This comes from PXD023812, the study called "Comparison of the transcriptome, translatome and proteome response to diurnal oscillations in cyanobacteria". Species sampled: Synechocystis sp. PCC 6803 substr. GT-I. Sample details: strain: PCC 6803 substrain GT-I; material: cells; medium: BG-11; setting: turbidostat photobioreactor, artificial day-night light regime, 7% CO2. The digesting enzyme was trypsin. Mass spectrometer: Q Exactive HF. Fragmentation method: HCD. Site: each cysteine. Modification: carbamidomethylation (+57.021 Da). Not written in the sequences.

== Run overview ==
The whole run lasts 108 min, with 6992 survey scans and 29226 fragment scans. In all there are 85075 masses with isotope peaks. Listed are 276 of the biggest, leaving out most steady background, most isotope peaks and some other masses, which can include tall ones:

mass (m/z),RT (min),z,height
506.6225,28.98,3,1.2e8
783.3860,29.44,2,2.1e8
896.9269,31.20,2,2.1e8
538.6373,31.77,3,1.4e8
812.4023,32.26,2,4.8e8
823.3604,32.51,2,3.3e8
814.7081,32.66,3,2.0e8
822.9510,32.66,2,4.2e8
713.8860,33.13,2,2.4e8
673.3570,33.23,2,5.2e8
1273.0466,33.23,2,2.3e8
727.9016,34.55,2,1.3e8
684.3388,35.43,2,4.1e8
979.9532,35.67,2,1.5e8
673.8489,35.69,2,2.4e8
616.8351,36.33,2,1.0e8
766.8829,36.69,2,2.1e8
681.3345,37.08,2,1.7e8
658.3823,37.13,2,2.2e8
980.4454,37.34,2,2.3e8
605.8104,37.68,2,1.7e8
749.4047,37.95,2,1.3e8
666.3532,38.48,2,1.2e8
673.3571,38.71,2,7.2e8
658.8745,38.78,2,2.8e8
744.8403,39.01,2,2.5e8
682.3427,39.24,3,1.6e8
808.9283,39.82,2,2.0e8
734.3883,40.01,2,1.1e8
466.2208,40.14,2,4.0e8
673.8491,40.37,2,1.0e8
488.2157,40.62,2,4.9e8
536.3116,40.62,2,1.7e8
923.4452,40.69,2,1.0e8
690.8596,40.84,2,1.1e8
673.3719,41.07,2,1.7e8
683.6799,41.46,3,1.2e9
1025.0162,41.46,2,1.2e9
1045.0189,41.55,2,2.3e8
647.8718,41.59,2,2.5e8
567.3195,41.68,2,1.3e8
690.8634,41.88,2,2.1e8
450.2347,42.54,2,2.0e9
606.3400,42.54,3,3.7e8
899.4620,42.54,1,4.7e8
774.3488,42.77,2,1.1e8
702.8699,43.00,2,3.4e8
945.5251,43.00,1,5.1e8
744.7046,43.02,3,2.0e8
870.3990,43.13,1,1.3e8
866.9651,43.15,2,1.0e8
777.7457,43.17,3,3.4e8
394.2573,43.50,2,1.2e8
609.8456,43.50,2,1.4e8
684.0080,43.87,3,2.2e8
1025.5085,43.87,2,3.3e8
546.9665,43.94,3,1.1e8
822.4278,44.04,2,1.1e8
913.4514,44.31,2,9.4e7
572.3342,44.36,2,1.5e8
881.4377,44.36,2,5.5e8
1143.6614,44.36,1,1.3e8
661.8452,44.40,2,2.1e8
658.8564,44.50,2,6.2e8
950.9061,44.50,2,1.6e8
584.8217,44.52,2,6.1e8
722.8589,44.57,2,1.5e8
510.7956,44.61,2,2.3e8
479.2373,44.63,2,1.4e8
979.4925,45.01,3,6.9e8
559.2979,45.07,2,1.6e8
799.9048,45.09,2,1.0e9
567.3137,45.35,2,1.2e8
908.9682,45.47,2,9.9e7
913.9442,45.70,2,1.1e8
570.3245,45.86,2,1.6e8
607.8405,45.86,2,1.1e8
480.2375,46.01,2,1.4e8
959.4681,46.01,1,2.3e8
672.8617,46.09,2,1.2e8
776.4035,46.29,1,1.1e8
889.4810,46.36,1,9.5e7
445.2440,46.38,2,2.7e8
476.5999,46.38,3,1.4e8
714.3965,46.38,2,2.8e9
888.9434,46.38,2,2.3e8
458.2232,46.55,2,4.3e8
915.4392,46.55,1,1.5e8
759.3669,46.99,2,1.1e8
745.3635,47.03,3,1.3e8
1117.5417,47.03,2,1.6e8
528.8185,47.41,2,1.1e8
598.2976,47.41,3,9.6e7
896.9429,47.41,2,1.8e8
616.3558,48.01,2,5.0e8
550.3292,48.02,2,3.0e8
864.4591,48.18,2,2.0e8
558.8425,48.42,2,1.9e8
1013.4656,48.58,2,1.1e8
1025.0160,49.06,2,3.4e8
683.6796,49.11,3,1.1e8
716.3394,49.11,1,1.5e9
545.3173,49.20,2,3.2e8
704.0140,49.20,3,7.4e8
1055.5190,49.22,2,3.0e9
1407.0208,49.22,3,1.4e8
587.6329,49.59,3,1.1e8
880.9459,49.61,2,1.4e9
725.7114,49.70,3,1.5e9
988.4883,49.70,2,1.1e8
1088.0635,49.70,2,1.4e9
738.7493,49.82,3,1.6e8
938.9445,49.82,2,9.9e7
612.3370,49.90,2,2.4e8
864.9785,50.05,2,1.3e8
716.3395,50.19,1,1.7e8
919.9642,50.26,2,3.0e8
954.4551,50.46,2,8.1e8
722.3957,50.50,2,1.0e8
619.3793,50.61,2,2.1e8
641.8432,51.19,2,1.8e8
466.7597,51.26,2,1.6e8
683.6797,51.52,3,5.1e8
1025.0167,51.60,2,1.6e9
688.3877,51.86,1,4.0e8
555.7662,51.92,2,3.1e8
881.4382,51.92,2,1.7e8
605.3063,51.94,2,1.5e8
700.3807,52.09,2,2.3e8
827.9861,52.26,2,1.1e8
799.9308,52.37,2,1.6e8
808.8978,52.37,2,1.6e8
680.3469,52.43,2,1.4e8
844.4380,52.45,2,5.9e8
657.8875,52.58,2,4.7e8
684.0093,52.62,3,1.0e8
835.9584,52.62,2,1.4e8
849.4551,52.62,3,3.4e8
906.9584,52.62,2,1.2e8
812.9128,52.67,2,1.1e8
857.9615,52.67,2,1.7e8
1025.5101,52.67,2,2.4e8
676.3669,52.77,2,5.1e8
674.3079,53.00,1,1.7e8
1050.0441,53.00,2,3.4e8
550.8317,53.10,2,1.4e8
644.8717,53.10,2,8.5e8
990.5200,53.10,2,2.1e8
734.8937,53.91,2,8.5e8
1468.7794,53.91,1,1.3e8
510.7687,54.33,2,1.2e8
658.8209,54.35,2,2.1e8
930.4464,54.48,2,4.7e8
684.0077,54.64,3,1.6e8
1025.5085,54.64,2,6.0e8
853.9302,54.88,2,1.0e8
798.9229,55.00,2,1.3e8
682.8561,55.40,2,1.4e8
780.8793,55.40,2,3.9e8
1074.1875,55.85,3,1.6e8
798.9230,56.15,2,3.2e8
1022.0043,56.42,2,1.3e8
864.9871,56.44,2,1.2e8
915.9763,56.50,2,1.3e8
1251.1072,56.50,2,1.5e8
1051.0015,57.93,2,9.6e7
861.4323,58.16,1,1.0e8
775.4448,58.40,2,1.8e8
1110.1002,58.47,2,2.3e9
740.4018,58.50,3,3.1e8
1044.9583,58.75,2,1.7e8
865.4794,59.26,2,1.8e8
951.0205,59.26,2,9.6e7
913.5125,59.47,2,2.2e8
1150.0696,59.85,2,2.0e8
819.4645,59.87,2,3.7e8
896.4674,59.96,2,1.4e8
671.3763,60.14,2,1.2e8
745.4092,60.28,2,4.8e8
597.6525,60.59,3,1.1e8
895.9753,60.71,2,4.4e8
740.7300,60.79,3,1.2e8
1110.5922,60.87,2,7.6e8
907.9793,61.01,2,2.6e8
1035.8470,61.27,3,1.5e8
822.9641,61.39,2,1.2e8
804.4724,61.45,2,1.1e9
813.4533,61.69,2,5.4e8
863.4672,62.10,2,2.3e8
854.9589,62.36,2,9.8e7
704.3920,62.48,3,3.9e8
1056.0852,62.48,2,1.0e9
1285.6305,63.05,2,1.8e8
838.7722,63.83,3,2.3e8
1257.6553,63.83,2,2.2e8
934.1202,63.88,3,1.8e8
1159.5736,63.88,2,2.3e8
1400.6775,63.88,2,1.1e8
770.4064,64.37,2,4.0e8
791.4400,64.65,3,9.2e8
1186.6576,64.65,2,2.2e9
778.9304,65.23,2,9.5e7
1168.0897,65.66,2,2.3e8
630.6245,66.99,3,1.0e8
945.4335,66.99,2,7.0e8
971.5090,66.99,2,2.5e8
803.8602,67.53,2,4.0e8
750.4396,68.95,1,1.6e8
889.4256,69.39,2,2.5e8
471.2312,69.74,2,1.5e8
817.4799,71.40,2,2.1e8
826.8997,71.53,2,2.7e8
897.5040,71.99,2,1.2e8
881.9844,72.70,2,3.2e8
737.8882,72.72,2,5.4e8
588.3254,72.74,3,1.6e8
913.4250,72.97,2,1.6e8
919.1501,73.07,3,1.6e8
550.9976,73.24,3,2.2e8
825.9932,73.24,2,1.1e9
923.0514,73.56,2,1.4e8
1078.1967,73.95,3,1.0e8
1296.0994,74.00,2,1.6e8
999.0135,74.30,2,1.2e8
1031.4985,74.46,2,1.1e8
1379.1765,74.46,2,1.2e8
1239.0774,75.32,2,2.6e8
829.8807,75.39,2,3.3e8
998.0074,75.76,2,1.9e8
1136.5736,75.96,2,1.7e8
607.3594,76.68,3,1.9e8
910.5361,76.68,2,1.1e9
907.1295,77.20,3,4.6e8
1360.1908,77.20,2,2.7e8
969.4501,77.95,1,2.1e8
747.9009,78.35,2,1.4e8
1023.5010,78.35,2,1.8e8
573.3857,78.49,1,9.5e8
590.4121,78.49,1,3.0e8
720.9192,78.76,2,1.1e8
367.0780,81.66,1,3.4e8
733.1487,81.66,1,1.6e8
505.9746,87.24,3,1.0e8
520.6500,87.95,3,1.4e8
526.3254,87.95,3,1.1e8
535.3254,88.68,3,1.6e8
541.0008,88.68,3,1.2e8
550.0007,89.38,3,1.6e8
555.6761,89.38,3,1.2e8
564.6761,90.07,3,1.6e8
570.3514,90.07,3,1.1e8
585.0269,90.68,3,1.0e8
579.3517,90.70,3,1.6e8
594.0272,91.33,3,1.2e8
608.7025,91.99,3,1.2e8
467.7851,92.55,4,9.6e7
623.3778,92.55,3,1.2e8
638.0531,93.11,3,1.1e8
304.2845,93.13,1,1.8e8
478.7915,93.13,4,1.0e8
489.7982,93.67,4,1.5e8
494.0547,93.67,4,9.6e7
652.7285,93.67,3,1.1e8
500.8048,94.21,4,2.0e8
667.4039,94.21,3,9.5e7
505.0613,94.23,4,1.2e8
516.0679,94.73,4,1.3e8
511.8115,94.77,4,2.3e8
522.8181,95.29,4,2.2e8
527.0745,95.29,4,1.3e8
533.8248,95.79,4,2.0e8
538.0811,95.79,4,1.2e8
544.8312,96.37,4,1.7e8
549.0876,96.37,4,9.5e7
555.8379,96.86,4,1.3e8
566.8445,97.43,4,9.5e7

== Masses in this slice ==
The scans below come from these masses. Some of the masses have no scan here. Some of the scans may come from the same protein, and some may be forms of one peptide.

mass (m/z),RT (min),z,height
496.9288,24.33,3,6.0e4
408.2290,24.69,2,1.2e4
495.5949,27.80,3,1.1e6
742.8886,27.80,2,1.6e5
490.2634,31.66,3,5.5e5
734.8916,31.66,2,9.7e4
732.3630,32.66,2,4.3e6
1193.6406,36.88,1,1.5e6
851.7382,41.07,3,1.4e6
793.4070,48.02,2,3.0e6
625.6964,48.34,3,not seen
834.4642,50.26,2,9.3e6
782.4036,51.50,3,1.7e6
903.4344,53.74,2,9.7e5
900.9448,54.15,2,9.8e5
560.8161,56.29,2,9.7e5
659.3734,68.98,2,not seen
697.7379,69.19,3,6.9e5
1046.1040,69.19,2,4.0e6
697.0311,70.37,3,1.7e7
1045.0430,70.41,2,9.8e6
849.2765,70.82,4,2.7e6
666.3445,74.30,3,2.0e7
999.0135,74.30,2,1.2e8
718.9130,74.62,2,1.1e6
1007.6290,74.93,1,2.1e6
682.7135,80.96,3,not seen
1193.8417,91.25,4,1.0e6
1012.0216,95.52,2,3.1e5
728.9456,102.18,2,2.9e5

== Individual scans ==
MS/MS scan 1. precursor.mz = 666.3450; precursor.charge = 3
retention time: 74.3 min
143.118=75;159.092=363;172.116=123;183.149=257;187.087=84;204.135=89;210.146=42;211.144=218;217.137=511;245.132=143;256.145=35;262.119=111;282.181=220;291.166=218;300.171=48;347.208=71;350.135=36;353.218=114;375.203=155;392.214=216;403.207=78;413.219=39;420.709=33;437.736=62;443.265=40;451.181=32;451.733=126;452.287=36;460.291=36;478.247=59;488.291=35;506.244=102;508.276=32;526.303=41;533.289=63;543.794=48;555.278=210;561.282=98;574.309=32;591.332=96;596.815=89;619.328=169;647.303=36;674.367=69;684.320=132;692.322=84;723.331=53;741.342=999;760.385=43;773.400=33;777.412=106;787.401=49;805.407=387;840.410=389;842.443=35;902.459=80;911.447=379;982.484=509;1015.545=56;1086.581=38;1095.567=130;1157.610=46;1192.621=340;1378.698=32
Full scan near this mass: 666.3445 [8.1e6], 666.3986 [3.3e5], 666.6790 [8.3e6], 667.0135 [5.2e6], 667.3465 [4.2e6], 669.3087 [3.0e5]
Peptide: MLGGFLWPLAAVGEYTSGK (confident)
Annotation:
imm. W	159.092
internal PL-CO	183.149
y2	204.135
internal PL	211.144
a2	217.137
b2	245.132
internal GGF	262.119
internal PLA	282.181
y3	291.166
internal LW	300.171
internal GEY	350.135
internal PLAA	353.218
internal LGGF	375.203
y4	392.214
y8^2	420.709
internal GEYT	451.181
internal PLAAV	452.287
a5	478.247
b5	506.244
y5	555.278
a6	591.332
y12^2	596.815
b6	619.328
y6	684.320
y7-H2O	723.331
y7	741.342
a7	777.412
b7-H2O	787.401
b7	805.407
y8	840.410
b8	902.459
y9	911.447
y10	982.484
b9	1015.545
b10	1086.581
y11	1095.567
b11	1157.610
y12	1192.621
y13	1378.698

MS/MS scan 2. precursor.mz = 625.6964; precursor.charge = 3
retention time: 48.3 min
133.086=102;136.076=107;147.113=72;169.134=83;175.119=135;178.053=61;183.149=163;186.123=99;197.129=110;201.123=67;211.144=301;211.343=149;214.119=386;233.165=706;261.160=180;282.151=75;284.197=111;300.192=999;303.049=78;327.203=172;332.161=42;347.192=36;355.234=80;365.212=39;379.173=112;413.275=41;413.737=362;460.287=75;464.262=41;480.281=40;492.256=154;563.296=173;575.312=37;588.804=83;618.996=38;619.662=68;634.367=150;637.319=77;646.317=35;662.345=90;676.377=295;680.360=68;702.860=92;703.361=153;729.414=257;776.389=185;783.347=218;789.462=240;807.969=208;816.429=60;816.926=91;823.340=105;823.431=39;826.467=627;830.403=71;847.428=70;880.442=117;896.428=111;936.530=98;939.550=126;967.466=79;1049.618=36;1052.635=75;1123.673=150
Peptide: FLPGSHIAILPPTAIAEK (fairly confident)
Annotation:
y1	147.113
a2	233.165
b2	261.160
y3	347.192
y7^2	365.212
internal PGSH	379.173
y8^2	413.737
internal PPTAI	480.281
internal PGSHI	492.256
internal PGSHIA	563.296
y7	729.414
y16^2	807.969
y8	826.467
b9	936.530
y9	939.550
b10	1049.618
y10	1052.635
y11	1123.673
Likely interfering peptide: GIIAIGAYAMDR, 2+, precursor 625.83. Ions: y1 175.119, b3 284.197, b4 355.234, y7 783.347, y8 896.428, y9 967.466

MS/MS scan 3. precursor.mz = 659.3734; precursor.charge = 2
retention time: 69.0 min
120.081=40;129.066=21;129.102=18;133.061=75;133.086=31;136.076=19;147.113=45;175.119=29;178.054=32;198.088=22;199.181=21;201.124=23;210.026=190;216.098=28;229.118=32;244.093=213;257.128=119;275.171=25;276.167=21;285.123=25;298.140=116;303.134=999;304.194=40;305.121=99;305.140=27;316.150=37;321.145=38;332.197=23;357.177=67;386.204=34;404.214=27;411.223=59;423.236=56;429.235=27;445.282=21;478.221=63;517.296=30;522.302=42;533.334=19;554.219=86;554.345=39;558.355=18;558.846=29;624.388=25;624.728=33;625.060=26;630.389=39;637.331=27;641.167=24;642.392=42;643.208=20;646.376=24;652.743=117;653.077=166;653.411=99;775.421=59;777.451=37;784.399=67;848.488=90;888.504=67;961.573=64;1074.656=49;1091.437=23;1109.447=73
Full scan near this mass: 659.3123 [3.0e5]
Peptide: N(deam)QLLAFLIEQK (leaning); or NQ(deam)LLAFLIEQK (doubtful)
Localization is not certain.
Annotation, taking the likeliest candidate:
imm. F	120.081
y1-H2O	129.102
y1	147.113
a2	216.098
b2	244.093
y2	275.171
b3	357.177
y3-H2O	386.204
y3	404.214
y4	517.296
y6	777.451
y7	848.488
y8	961.573
y9	1074.656

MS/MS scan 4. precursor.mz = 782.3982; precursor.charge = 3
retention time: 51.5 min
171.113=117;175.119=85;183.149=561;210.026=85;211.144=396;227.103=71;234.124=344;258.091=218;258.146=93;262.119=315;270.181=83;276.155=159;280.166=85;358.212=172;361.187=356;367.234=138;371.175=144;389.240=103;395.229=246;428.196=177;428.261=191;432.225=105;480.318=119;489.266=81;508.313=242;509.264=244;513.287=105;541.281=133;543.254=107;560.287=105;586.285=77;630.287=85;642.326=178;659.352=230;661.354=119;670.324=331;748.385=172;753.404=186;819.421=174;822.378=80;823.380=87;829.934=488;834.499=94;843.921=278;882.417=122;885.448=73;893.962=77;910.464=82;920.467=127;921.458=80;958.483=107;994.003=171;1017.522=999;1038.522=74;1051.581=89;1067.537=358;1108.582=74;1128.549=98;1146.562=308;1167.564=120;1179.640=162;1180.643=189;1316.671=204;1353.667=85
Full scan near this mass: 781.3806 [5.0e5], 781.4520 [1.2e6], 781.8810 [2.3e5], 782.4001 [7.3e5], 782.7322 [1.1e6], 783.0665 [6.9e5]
Peptide: NFVAAGVPCLGIEPTASTAAAAEK (confident)
Annotation:
internal VA	171.113
internal EP	227.103
a2	234.124
internal PC	258.091
y2-H2O	258.146
b2	262.119
y2	276.155
b3	361.187
internal PCL	371.175
internal PCLG	428.196
b4	432.225
y5	489.266
y11^2	509.264
internal PCLGI	541.281
b6-NH3	543.254
b6	560.287
b7-NH3	642.326
b7	659.352
y7	661.354
internal PCLGIE	670.324
y8	748.385
y9	819.421
y17^2	843.921
y10	920.467
y11	1017.522
y12-H2O	1128.549
y12	1146.562
y14	1316.671

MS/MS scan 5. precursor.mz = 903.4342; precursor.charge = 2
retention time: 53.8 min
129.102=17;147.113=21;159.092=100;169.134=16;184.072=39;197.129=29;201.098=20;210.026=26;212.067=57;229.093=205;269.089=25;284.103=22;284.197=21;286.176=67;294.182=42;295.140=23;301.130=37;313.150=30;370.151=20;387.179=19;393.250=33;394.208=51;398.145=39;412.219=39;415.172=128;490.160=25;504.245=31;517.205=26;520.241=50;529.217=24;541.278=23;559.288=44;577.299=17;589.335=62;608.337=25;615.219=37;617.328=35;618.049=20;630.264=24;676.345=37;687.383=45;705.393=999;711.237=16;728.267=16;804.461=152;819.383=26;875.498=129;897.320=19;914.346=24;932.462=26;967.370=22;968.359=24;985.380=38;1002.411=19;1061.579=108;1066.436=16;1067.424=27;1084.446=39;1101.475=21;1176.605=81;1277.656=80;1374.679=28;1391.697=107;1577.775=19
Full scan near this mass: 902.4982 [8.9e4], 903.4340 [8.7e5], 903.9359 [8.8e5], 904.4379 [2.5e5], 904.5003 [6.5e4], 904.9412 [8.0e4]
Peptide: NNWNTDWAVPGGTVFK (confident)
Annotation:
y1-H2O	129.102
y1	147.113
imm. W	159.092
internal VP-CO	169.134
internal VP	197.129
a2	201.098
b2-NH3	212.067
b2	229.093
y2	294.182
internal NW	301.130
internal PGGT	313.150
a3	387.179
y3	393.250
b3-NH3	398.145
internal PGGTV	412.219
b3	415.172
internal WNTD	517.205
b4	529.217
internal PGGTVF	559.288
y6	608.337
b5	630.264
y7-H2O	687.383
y7	705.393
b6-NH3	728.267
y8	804.461
y9	875.498
b7-NH3	914.346
b8-NH3	985.380
b8	1002.411
y10	1061.579
b9-NH3	1084.446
b9	1101.475
y11	1176.605
y12	1277.656
y13-NH3	1374.679
y13	1391.697
y14	1577.775

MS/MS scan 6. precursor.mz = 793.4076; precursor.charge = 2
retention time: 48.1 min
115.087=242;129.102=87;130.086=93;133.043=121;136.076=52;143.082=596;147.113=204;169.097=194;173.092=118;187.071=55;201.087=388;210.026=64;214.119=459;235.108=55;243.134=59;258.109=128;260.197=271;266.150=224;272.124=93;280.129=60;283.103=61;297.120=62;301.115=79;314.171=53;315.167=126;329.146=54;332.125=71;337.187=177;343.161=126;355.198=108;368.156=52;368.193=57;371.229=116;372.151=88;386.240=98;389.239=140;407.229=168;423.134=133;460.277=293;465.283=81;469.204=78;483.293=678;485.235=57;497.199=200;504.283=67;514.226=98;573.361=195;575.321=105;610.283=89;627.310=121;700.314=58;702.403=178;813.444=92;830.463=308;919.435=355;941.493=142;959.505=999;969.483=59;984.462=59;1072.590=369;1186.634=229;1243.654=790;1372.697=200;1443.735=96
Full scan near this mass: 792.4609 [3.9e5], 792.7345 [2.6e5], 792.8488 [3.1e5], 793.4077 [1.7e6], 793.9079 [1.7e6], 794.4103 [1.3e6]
Peptide: AAAEGNIEQELAELK (confident)
Annotation:
a2	115.087
y1-H2O	129.102
y1-NH3	130.086
b2	143.082
y1	147.113
internal AE-CO	173.092
internal EG	187.071
internal AE	201.087
b3	214.119
internal IE	243.134
internal EQ	258.109
y2	260.197
internal AAE	272.124
internal EGN-H2O	283.103
internal EGN	301.115
internal ELA	314.171
a4	315.167
internal AAEG	329.146
b4	343.161
y3-H2O	371.229
internal AEGN	372.151
y3	389.239
y4	460.277
internal NIEQ	485.235
b6-NH3	497.199
b6	514.226
y5	573.361
b7-NH3	610.283
b7	627.310
y6	702.403
y7	830.463
y8-H2O	941.493
y8	959.505
y9	1072.590
y10	1186.634
y11	1243.654
y12	1372.697
y13	1443.735

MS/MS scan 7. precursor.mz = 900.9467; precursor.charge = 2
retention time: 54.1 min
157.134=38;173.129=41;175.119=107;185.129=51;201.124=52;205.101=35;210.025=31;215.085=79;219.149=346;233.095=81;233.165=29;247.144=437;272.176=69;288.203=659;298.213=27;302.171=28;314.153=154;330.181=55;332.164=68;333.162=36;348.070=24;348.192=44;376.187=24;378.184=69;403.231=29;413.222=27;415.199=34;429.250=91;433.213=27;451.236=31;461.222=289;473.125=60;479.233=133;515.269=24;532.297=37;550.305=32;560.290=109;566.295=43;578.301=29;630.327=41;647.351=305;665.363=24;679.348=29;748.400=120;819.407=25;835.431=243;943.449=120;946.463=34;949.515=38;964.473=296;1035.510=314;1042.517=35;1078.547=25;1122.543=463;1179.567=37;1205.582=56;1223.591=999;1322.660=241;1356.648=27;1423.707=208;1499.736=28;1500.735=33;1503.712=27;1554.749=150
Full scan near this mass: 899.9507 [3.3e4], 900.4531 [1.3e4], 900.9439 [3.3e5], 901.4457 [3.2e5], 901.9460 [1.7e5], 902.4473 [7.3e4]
Peptide: FVMTVTSAESTPFDIR (confident)
Annotation:
internal TV-CO	173.129
y1	175.119
internal TV	201.124
internal MT-CO	205.101
internal MT-H2O	215.085
a2	219.149
internal MT	233.095
b2	247.144
y2	288.203
internal TVT	302.171
internal VMT-H2O	314.153
internal VMT	332.164
internal FDI	376.187
b3	378.184
y3	403.231
internal MTVT	433.213
a4	451.236
b4-H2O	461.222
b4	479.233
a5	550.305
b5-H2O	560.290
b5	578.301
y5-NH3	630.327
y5	647.351
b6	679.348
y6	748.400
b8-H2O	819.407
y7	835.431
y8-H2O	946.463
y8	964.473
y9	1035.510
y10	1122.543
y11-H2O	1205.582
y11	1223.591
y12	1322.660
y13	1423.707
y14	1554.749

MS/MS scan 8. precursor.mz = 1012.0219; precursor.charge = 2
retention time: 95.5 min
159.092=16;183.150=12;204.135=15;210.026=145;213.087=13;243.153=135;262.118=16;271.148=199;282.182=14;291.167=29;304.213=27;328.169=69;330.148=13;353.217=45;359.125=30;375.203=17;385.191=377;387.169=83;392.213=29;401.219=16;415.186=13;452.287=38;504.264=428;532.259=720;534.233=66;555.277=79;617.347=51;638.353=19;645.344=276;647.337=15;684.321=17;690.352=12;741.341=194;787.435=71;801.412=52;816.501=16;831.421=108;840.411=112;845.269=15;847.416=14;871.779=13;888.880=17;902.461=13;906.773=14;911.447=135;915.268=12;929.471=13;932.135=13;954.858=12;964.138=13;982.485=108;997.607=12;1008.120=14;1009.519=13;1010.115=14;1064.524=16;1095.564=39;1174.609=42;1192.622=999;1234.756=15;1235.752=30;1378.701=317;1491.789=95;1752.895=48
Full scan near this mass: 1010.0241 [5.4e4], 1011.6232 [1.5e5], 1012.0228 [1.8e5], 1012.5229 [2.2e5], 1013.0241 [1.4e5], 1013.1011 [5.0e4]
Relative to scan 1, this peptide measures about 26.02 Da heavier. Shared peaks include that scan's y6, y7, y8, y9, y10, y11, y12 and y13. Shifted by that mass: scan 1's b2 to 271.148, b5 to 532.259, b6 to 645.344, b7 to 831.421.
Peptide: (+26)-MLGGFLWPLAAVGEYTSGK (fairly confident)
Annotation:
imm. W	159.092
y2	204.135
a2	243.153
internal GGF	262.118
b2	271.148
internal PLA	282.182
y3	291.167
b3	328.169
internal PLAA	353.217
internal LGGF	375.203
b4	385.191
y4	392.213
internal PLAAV	452.287
a5	504.264
b5	532.259
y5	555.277
a6	617.347
b6	645.344
y6	684.321
y7	741.341
b7	831.421
y8	840.411
y9	911.447
y10	982.485
y11	1095.564
y12-H2O	1174.609
y12	1192.622
y13	1378.701
y14	1491.789
y17	1752.895

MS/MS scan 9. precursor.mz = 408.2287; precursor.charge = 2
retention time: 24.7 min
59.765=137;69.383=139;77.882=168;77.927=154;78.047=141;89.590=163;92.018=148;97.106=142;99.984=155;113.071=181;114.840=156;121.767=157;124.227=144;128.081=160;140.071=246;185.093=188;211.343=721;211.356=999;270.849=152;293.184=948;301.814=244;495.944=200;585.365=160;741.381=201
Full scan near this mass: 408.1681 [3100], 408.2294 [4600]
Peptide: ETPIEVK (tentative)
Annotation:
y5^2	293.184
y5	585.365

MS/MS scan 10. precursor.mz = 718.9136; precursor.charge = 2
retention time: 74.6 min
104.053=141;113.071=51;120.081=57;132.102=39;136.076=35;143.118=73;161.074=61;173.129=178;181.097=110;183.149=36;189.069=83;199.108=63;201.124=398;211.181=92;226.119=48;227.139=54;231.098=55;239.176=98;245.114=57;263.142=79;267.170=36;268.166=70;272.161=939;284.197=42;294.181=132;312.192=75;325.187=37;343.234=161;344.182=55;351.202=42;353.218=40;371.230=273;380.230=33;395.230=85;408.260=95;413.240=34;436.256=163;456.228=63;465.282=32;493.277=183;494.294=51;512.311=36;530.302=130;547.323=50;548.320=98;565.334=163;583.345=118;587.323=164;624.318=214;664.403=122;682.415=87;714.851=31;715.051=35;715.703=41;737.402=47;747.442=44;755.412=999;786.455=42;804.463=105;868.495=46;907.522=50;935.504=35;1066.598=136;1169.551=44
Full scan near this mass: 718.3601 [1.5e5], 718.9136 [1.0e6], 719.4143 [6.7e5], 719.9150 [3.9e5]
Peptide: TVAVPTIPAGPLGML (confident)
Annotation:
imm. M	104.053
y1	132.102
internal GM-CO	161.074
a2	173.129
internal PT-H2O	181.097
internal GM	189.069
internal PT	199.108
b2	201.124
internal PAG	226.119
y2	263.142
internal AVP	268.166
b3	272.161
internal PTI-H2O	294.181
internal PTI	312.192
internal GPLG	325.187
a4	343.234
b4-H2O	353.218
b4	371.230
internal PAGPL	436.256
internal PAGPLG	493.277
y5	530.302
y6	587.323
b7-H2O	664.403
b7	682.415
y8	755.412
y9	868.495
b10	907.522
y11	1066.598

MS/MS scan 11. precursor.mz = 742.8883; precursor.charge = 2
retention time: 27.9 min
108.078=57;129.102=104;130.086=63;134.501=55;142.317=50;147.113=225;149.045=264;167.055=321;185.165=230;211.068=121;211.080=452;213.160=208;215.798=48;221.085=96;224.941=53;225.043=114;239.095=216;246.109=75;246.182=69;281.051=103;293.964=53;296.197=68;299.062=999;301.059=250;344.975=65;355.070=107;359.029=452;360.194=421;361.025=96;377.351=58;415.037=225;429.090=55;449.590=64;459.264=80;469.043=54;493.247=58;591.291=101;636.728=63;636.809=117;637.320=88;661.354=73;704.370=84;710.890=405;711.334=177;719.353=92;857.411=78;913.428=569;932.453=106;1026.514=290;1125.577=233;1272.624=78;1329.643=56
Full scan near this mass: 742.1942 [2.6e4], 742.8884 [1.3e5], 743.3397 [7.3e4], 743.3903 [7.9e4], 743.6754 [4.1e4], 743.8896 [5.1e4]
Peptide: VLM(ox)VLGHQGCGAVK (confident)
Annotation:
y1-H2O	129.102
y1-NH3	130.086
y1	147.113
a2	185.165
b2	213.160
y2	246.182
b3-CH4SO	296.197
b3	360.194
b4	459.264
y6	591.291
y12^2	636.809
precursor-CH4SO^2	710.890
y7	719.353
y9	913.428
y10	1026.514
y11	1125.577
y12	1272.624

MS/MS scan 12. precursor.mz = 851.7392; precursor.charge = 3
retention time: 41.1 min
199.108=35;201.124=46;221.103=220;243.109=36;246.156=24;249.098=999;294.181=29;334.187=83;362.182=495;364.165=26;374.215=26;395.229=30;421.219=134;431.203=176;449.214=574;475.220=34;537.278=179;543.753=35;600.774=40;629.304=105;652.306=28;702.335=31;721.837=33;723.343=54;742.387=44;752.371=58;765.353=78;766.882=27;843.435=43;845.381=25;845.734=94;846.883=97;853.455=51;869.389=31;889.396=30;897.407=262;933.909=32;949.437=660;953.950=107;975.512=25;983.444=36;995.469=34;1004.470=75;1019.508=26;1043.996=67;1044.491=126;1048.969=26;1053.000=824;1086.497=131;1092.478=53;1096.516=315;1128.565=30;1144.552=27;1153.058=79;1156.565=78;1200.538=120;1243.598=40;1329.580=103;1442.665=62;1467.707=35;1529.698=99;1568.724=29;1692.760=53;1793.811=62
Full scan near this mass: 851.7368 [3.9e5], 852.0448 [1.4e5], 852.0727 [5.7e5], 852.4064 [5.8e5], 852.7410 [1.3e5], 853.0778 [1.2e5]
Peptide: (pyro)-QHLSPTITYSLENHPEADYQAR (confident)
Annotation:
internal PT	199.108
internal LS	201.124
a2	221.103
y2	246.156
b2	249.098
a3	334.187
b3	362.182
y3	374.215
a4	421.219
b4-H2O	431.203
b4	449.214
y8^2	475.220
y4	537.278
y9^2	543.753
y10^2	600.774
b6-H2O	629.304
y5	652.306
y12^2	721.837
y6	723.343
b7-H2O	742.387
y13^2	765.353
b8-H2O	843.435
precursor-H2O^3	845.734
y14^2	846.883
y15^2	897.407
y8	949.437
y16^2	953.950
y17-H2O^2	995.469
y17^2	1004.470
y18-H2O^2	1043.996
y18-NH3^2	1044.491
y18^2	1053.000
y9	1086.497
y19^2	1096.516
y20-NH3^2	1144.552
y20^2	1153.058
y10	1200.538
y11	1329.580
y12	1442.665
b13	1467.707
y13	1529.698
y14	1692.760
y15	1793.811

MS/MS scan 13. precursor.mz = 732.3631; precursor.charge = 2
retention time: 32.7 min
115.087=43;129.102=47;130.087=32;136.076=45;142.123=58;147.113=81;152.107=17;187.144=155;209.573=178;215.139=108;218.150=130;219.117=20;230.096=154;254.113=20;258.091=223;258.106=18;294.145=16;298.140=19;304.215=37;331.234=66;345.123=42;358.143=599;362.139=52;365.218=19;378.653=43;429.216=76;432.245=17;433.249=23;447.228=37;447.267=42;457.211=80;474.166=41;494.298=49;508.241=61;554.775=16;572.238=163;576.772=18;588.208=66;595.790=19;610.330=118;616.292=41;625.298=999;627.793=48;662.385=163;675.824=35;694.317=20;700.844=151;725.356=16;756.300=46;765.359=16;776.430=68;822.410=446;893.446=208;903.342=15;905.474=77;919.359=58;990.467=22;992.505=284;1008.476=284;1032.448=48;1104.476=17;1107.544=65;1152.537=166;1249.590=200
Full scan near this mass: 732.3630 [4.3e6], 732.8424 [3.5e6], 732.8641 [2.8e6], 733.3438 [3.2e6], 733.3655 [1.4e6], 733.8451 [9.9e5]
Peptide: LTPCSENPAYLAK (confident)
Annotation:
y1-H2O	129.102
y1-NH3	130.087
imm. Y	136.076
y1	147.113
a2	187.144
b2	215.139
y2	218.150
internal PC-CO	230.096
internal PC	258.091
y3	331.234
internal PCS	345.123
internal PCSE	474.166
y4	494.298
y10^2	576.772
internal PCSEN	588.208
y11-H2O^2	616.292
y11^2	625.298
y6	662.385
y12^2	675.824
y7	776.430
y8	905.474
y9	992.505
y10	1152.537
y11	1249.590

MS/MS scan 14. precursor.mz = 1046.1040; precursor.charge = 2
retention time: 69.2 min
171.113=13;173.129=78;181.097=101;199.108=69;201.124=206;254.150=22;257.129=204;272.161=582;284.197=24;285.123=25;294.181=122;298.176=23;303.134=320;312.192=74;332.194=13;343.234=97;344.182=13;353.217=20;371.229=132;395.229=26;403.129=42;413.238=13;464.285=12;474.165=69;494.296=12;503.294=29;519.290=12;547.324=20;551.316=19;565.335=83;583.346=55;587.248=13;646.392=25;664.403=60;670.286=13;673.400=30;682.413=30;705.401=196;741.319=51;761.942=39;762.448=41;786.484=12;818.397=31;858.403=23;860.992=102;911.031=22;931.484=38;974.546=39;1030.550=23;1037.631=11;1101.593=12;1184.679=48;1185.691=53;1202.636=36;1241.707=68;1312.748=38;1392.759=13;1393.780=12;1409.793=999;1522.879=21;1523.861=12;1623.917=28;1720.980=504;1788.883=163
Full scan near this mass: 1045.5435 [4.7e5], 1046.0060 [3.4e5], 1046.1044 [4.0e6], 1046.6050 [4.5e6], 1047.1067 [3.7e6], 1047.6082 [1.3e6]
Compared with scan 10, this peptide measures about 654.38 Da heavier. Recurring here: scan 10's b2, b3, b4 and b7. Shifted by that mass: that scan's y1 to 786.484 (y7 here), y5 to 1184.679 (y11 here), y6 to 1241.707 (y12 here), y8 to 1409.793 (y14 here), y9 to 1522.879 (y15 here).
Peptide: TVAVPTIPAGPLGMLGINITR (confident)
Annotation:
internal VA	171.113
a2	173.129
internal PT-H2O	181.097
internal PT	199.108
b2	201.124
b3-H2O	254.150
b3	272.161
internal LGI	284.197
internal PTI-H2O	294.181
internal VPT	298.176
internal PTI	312.192
a4	343.234
b4-H2O	353.217
b4	371.229
y4	503.294
b6-H2O	551.316
b7-H2O	664.403
y6	673.400
b7	682.413
y14^2	705.401
y15^2	761.942
y15^2+i	762.448
y7	786.484
y17^2	860.992
y9	974.546
y11	1184.679
y11+i	1185.691
y12	1241.707
y13	1312.748
y14-NH3	1392.759
y14	1409.793
y15	1522.879
y16	1623.917
y17	1720.980

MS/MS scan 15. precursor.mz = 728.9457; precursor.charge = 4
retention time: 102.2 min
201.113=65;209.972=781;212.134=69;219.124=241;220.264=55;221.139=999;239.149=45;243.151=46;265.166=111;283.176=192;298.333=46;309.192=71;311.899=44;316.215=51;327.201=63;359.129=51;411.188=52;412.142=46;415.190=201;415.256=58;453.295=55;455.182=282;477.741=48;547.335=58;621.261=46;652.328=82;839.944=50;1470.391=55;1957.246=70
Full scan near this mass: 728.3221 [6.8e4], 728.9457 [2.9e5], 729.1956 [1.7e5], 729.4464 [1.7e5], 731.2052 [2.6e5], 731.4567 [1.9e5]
Peptide: unassigned

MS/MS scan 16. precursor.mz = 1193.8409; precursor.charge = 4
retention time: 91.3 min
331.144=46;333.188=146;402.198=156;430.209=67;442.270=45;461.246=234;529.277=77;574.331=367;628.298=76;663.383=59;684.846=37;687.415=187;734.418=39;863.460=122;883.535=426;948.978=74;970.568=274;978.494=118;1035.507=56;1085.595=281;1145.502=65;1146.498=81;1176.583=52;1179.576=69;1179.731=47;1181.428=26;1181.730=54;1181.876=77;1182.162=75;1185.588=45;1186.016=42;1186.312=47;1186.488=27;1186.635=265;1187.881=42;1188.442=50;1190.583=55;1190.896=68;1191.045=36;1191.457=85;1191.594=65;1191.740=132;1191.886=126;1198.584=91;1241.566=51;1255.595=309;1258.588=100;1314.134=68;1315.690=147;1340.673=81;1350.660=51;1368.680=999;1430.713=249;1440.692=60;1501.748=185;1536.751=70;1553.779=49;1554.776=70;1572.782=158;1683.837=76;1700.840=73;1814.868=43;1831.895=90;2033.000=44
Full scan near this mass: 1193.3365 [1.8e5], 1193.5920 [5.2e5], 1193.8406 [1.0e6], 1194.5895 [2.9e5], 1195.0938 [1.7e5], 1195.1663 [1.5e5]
Peptide: unassigned

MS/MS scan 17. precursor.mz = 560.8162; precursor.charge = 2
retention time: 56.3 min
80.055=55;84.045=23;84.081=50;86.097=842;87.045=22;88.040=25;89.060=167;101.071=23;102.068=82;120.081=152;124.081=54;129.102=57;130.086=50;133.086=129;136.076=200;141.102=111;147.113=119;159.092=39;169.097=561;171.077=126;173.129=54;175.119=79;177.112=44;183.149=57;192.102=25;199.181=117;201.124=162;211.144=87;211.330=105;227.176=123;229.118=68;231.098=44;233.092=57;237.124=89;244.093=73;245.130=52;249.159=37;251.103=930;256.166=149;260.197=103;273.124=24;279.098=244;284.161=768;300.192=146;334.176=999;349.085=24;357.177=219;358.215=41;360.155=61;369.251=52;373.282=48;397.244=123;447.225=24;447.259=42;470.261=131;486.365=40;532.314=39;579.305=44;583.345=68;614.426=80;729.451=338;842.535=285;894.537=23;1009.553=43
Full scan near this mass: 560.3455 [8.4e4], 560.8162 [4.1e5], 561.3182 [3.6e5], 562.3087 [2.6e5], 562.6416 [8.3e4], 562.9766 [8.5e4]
Peptide: DYIDQLILK (confident)
Annotation:
imm. Q-NH3	84.045
imm. K-NH3	84.081
imm. L/I	86.097
a1	88.040
imm. Q	101.071
y1-H2O	129.102
y1-NH3	130.086
imm. Y	136.076
y1	147.113
a2	251.103
y2	260.197
b2	279.098
internal IDQ	357.177
y3	373.282
internal IDQL	470.261
y4	486.365
y5	614.426
y6	729.451
y7	842.535

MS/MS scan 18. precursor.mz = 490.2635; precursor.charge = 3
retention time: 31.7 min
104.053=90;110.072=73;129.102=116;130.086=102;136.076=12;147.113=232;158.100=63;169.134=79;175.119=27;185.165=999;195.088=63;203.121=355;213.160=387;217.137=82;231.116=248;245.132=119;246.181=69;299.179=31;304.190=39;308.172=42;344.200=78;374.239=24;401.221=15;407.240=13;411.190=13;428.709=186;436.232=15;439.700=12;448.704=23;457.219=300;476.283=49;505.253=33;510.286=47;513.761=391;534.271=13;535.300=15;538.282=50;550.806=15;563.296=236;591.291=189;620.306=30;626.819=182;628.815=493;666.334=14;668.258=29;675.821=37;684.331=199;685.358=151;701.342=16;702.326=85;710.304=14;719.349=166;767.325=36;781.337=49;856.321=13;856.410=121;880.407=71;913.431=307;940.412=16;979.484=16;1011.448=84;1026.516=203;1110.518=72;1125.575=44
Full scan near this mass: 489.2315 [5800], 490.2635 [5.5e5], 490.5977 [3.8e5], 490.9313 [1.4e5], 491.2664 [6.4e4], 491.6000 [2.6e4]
Against scan 11, this peptide measures about 15.99 Da lighter. The peaks in common include scan 11's b2, y1, y2, y6, y7, y9, y10 and y11. Moved by the same mass, divided by the ion's charge: scan 11's b3 to 344.200, y12^2 to 628.815.
Peptide: VLMVLGHQGCGAVK (confident)
Annotation:
imm. M	104.053
imm. H	110.072
y1-H2O	129.102
y1-NH3	130.086
y1	147.113
a2	185.165
internal GH	195.088
internal MV-CO	203.121
b2	213.160
internal LM-CO	217.137
internal MV	231.116
internal LM	245.132
y2	246.181
internal LGH	308.172
b3	344.200
y4	374.239
internal MVLG	401.221
internal VLGH	407.240
y8^2	428.709
internal LGHQ	436.232
y9-NH3^2	448.704
y9^2	457.219
y10-NH3^2	505.253
y10^2	513.761
y5	534.271
y11^2	563.296
y6	591.291
y12-NH3^2	620.306
y12^2	628.815
y13^2	685.358
y7-NH3	702.326
y7	719.349
y8	856.410
y9	913.431
y10	1026.516
y11	1125.575

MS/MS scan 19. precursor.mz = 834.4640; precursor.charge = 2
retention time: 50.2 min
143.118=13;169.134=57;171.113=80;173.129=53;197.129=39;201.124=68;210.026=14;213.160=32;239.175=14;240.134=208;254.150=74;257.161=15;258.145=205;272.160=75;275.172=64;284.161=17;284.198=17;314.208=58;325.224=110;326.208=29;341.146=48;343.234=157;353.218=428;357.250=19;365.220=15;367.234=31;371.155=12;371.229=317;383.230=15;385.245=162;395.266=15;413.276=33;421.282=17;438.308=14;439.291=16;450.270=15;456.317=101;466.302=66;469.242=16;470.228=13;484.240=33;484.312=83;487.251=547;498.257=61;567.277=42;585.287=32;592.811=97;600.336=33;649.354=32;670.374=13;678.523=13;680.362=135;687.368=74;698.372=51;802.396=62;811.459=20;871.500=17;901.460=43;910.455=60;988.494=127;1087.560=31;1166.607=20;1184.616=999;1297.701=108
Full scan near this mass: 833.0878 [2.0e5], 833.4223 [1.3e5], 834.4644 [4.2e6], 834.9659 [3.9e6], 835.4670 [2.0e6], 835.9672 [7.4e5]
Peptide: VASIIPVSVDSIPDQK (confident)
Annotation:
a2	143.118
internal PV-CO	169.134
b2	171.113
internal SI-CO	173.129
internal PV	197.129
internal SI	201.124
b3-H2O	240.134
internal ASI-H2O	254.150
y2-H2O	257.161
b3	258.145
internal ASI	272.160
y2	275.172
internal PVS	284.161
internal SII	314.208
internal PDQ	341.146
a4	343.234
b4-H2O	353.218
b4	371.229
internal PVSV	383.230
internal ASII	385.245
a5	456.317
b5-H2O	466.302
y4-H2O	469.242
y4-NH3	470.228
b5	484.312
y4	487.251
internal PVSVD	498.257
internal PVSVDS	585.287
y11^2	592.811
y5	600.336
y12^2	649.354
y6	687.368
y7	802.396
y8	901.460
y9	988.494
y10	1087.560
y11-H2O	1166.607
y11	1184.616
y12	1297.701

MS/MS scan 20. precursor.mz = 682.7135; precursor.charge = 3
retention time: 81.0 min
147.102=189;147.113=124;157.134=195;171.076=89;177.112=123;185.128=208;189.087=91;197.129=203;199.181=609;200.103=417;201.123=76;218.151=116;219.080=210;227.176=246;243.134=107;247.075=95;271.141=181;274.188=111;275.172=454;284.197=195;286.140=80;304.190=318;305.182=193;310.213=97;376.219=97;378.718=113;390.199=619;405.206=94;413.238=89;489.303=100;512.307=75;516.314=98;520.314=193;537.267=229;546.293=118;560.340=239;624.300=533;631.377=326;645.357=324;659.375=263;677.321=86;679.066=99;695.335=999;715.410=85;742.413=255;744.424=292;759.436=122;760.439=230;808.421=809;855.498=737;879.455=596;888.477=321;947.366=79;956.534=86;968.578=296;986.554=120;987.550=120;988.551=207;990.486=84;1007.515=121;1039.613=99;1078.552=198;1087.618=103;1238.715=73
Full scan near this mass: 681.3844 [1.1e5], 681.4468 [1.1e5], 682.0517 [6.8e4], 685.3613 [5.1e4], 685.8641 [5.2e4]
Peptide: LLGLDFPVIAQAIASFN(deam)GAK (confident)
Annotation:
y1	147.113
internal IA-CO	157.134
internal IA	185.128
internal PV	197.129
a2	199.181
internal AQ	200.103
y2-NH3	201.123
y2	218.151
b2	227.176
internal AQA	271.141
y3	275.172
b3	284.197
internal GLD	286.140
internal PVI	310.213
y4	390.199
b5	512.307
y5	537.267
y6	624.300
a6	631.377
b6	659.375
y7-H2O	677.321
y7	695.335
y8	808.421
b8	855.498
y9	879.455
b9	968.578
y10-NH3	990.486
y10	1007.515
b10	1039.613
y11	1078.552
b12	1238.715

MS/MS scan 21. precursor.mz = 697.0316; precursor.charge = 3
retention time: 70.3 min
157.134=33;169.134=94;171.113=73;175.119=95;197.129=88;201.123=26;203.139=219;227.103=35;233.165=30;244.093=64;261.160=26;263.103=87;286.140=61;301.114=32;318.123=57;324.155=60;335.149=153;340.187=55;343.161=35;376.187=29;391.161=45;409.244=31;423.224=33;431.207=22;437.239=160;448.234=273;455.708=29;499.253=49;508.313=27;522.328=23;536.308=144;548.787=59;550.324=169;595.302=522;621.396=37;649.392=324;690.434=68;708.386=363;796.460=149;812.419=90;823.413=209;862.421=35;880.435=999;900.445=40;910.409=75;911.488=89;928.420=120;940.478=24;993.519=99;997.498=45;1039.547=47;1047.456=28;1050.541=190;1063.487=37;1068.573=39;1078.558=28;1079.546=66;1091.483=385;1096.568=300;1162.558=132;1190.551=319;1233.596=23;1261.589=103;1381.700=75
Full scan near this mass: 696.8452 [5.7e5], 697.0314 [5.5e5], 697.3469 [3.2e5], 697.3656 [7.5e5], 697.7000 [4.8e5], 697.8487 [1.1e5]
Peptide: VPPEIIFDQGLGDLFICR (confident)
Annotation:
a2	169.134
internal GL	171.113
y1	175.119
b2	197.129
internal PE	227.103
internal IF-CO	233.165
internal DQ	244.093
internal IF	261.160
internal FD	263.103
internal LGD	286.140
internal DQG	301.114
y2-NH3	318.123
internal PPE	324.155
y2	335.149
internal PEI	340.187
internal GLGD	343.161
internal IFD	376.187
internal FDQ	391.161
b4	423.224
y3-NH3	431.207
internal PPEI	437.239
y3	448.234
a5	508.313
b5	536.308
internal PPEII	550.324
y4	595.302
a6	621.396
b6	649.392
y5	708.386
b7	796.460
y6	823.413
y7-H2O	862.421
y7	880.435
b8	911.488
y8	993.519
b9	1039.547
y9	1050.541
a10	1068.573
b10-H2O	1078.558
b10-NH3	1079.546
b10	1096.568
b13	1381.700

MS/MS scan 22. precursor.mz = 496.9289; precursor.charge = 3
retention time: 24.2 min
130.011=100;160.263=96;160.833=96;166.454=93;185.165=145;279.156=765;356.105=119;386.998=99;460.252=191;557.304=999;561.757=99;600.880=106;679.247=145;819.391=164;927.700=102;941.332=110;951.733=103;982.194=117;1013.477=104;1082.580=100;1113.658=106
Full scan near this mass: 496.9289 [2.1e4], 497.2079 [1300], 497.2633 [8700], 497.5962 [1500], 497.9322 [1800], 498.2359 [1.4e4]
Peptide: LVM(ox)KDSEIPTSPR (fairly confident)
Annotation:
a2	185.165
y5^2	279.156
y4	460.252
y5	557.304
b7	819.391

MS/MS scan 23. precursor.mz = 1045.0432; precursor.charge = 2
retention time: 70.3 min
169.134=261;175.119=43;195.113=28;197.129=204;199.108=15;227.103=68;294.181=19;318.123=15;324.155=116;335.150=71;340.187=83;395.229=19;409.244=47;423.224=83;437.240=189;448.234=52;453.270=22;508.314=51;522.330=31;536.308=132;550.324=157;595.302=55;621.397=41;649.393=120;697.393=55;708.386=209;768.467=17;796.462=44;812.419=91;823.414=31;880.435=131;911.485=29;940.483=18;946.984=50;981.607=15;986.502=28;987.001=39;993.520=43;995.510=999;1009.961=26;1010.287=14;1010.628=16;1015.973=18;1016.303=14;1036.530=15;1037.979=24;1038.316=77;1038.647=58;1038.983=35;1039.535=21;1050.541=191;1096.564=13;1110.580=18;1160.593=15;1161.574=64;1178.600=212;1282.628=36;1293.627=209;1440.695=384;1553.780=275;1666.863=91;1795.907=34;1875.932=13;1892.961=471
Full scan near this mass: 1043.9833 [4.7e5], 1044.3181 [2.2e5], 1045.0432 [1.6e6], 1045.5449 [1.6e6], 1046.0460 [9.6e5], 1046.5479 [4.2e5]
The same neutral mass as scan 21, at another charge and at about the same time. The peaks in common include that scan's y2, y3, y4, y5, y6, y7, y8 and y9.
Peptide: VPPEIIFDQGLGDLFICR (confident)
Annotation:
a2	169.134
y1	175.119
internal PP	195.113
b2	197.129
internal PE-CO	199.108
internal PE	227.103
b3	294.181
y2-NH3	318.123
internal PPE	324.155
y2	335.150
internal PEI	340.187
a4	395.229
b4	423.224
internal PPEI	437.240
y3	448.234
internal PEII	453.270
a5	508.314
b5	536.308
internal PPEII	550.324
y4	595.302
a6	621.397
b6	649.393
internal PPEIIF	697.393
y5	708.386
a7	768.467
b7	796.462
y6	823.414
y7	880.435
b8	911.485
y16^2	946.984
y17-H2O^2	986.502
y17-NH3^2	987.001
y8	993.520
y17^2	995.510
precursor-NH3^2	1036.530
y9	1050.541
b10	1096.564
y10-H2O	1160.593
y10-NH3	1161.574
y10	1178.600
y11	1293.627
y12	1440.695
y13	1553.780
y14	1666.863
y15	1795.907
y16-NH3	1875.932
y16	1892.961

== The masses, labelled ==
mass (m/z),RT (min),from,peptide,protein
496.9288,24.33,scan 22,LVM(ox)KDSEIPTSPR,psaF
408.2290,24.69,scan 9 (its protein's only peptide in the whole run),ETPIEVK (uncertain),"rplY, if the peptide is right (rests on one peptide)"
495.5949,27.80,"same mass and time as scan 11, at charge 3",VLM(ox)VLGHQGCGAVK,icfA
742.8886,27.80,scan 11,VLM(ox)VLGHQGCGAVK,icfA
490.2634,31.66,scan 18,VLMVLGHQGCGAVK,icfA
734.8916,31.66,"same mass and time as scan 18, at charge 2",VLMVLGHQGCGAVK,icfA
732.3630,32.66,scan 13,LTPCSENPAYLAK,psaF
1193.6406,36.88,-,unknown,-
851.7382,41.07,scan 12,(pyro)-QHLSPTITYSLENHPEADYQAR,murC
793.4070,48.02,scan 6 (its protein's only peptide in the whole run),AAAEGNIEQELAELK,Sll0176 protein (Q55554) (rests on one peptide)
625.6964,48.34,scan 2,FLPGSHIAILPPTAIAEK,Slr1610 protein (P72888)
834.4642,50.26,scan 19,VASIIPVSVDSIPDQK,slr1796
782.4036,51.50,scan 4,NFVAAGVPCLGIEPTASTAAAAEK,Slr1610 protein (P72888)
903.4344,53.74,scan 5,NNWNTDWAVPGGTVFK,Sll0756 protein (Q55623)
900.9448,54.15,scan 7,FVMTVTSAESTPFDIR,Sll0756 protein (Q55623)
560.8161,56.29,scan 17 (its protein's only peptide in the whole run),DYIDQLILK,Sll0911 protein (P74320) (rests on one peptide)
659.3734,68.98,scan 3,N(deam)QLLAFLIEQK (site uncertain),Slr1610 protein (P72888)
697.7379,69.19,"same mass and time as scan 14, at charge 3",TVAVPTIPAGPLGMLGINITR,Sll0756 protein (Q55623)
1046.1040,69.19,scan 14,TVAVPTIPAGPLGMLGINITR,Sll0756 protein (Q55623)
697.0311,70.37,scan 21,VPPEIIFDQGLGDLFICR,icfA
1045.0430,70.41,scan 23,VPPEIIFDQGLGDLFICR,icfA
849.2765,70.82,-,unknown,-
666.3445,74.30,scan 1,MLGGFLWPLAAVGEYTSGK,psaF
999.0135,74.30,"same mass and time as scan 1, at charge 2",MLGGFLWPLAAVGEYTSGK,psaF
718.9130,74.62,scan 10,TVAVPTIPAGPLGML,Sll0756 protein (Q55623)
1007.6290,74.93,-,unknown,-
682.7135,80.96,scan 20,LLGLDFPVIAQAIASFN(deam)GAK,murC
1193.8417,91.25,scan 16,unknown,-
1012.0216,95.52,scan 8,(+26)-MLGGFLWPLAAVGEYTSGK,psaF
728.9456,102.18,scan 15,unknown,-

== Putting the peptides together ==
- Scans 1, 8, 13 and 22: 3 peptides of Photosystem I reaction center subunit III (psaF, P29256). These scans cover residues 29-41 and 134-165 of its 165 residues.
- Scans 2, 3 and 4: 3 peptides of Slr1610 protein (slr1610, P72888). These scans cover residues 141-164, 323-333 and 376-393 of its 433 residues.
- Scans 5, 7, 10 and 14: 4 peptides of Sll0756 protein (sll0756, Q55623). These scans cover residues 85-121 and 123-138 of its 202 residues.
- Scans 11, 18, 21 and 23: 2 peptides of carbonic anhydrase (icfA, Q55136). These scans cover residues 127-144 and 169-182 of its 263 residues.
- Scans 12 and 20: 2 peptides of UDP-N-acetylmuramate--L-alanine ligase (murC, P74528). These scans cover residues 272-293 and 338-357 of its 505 residues.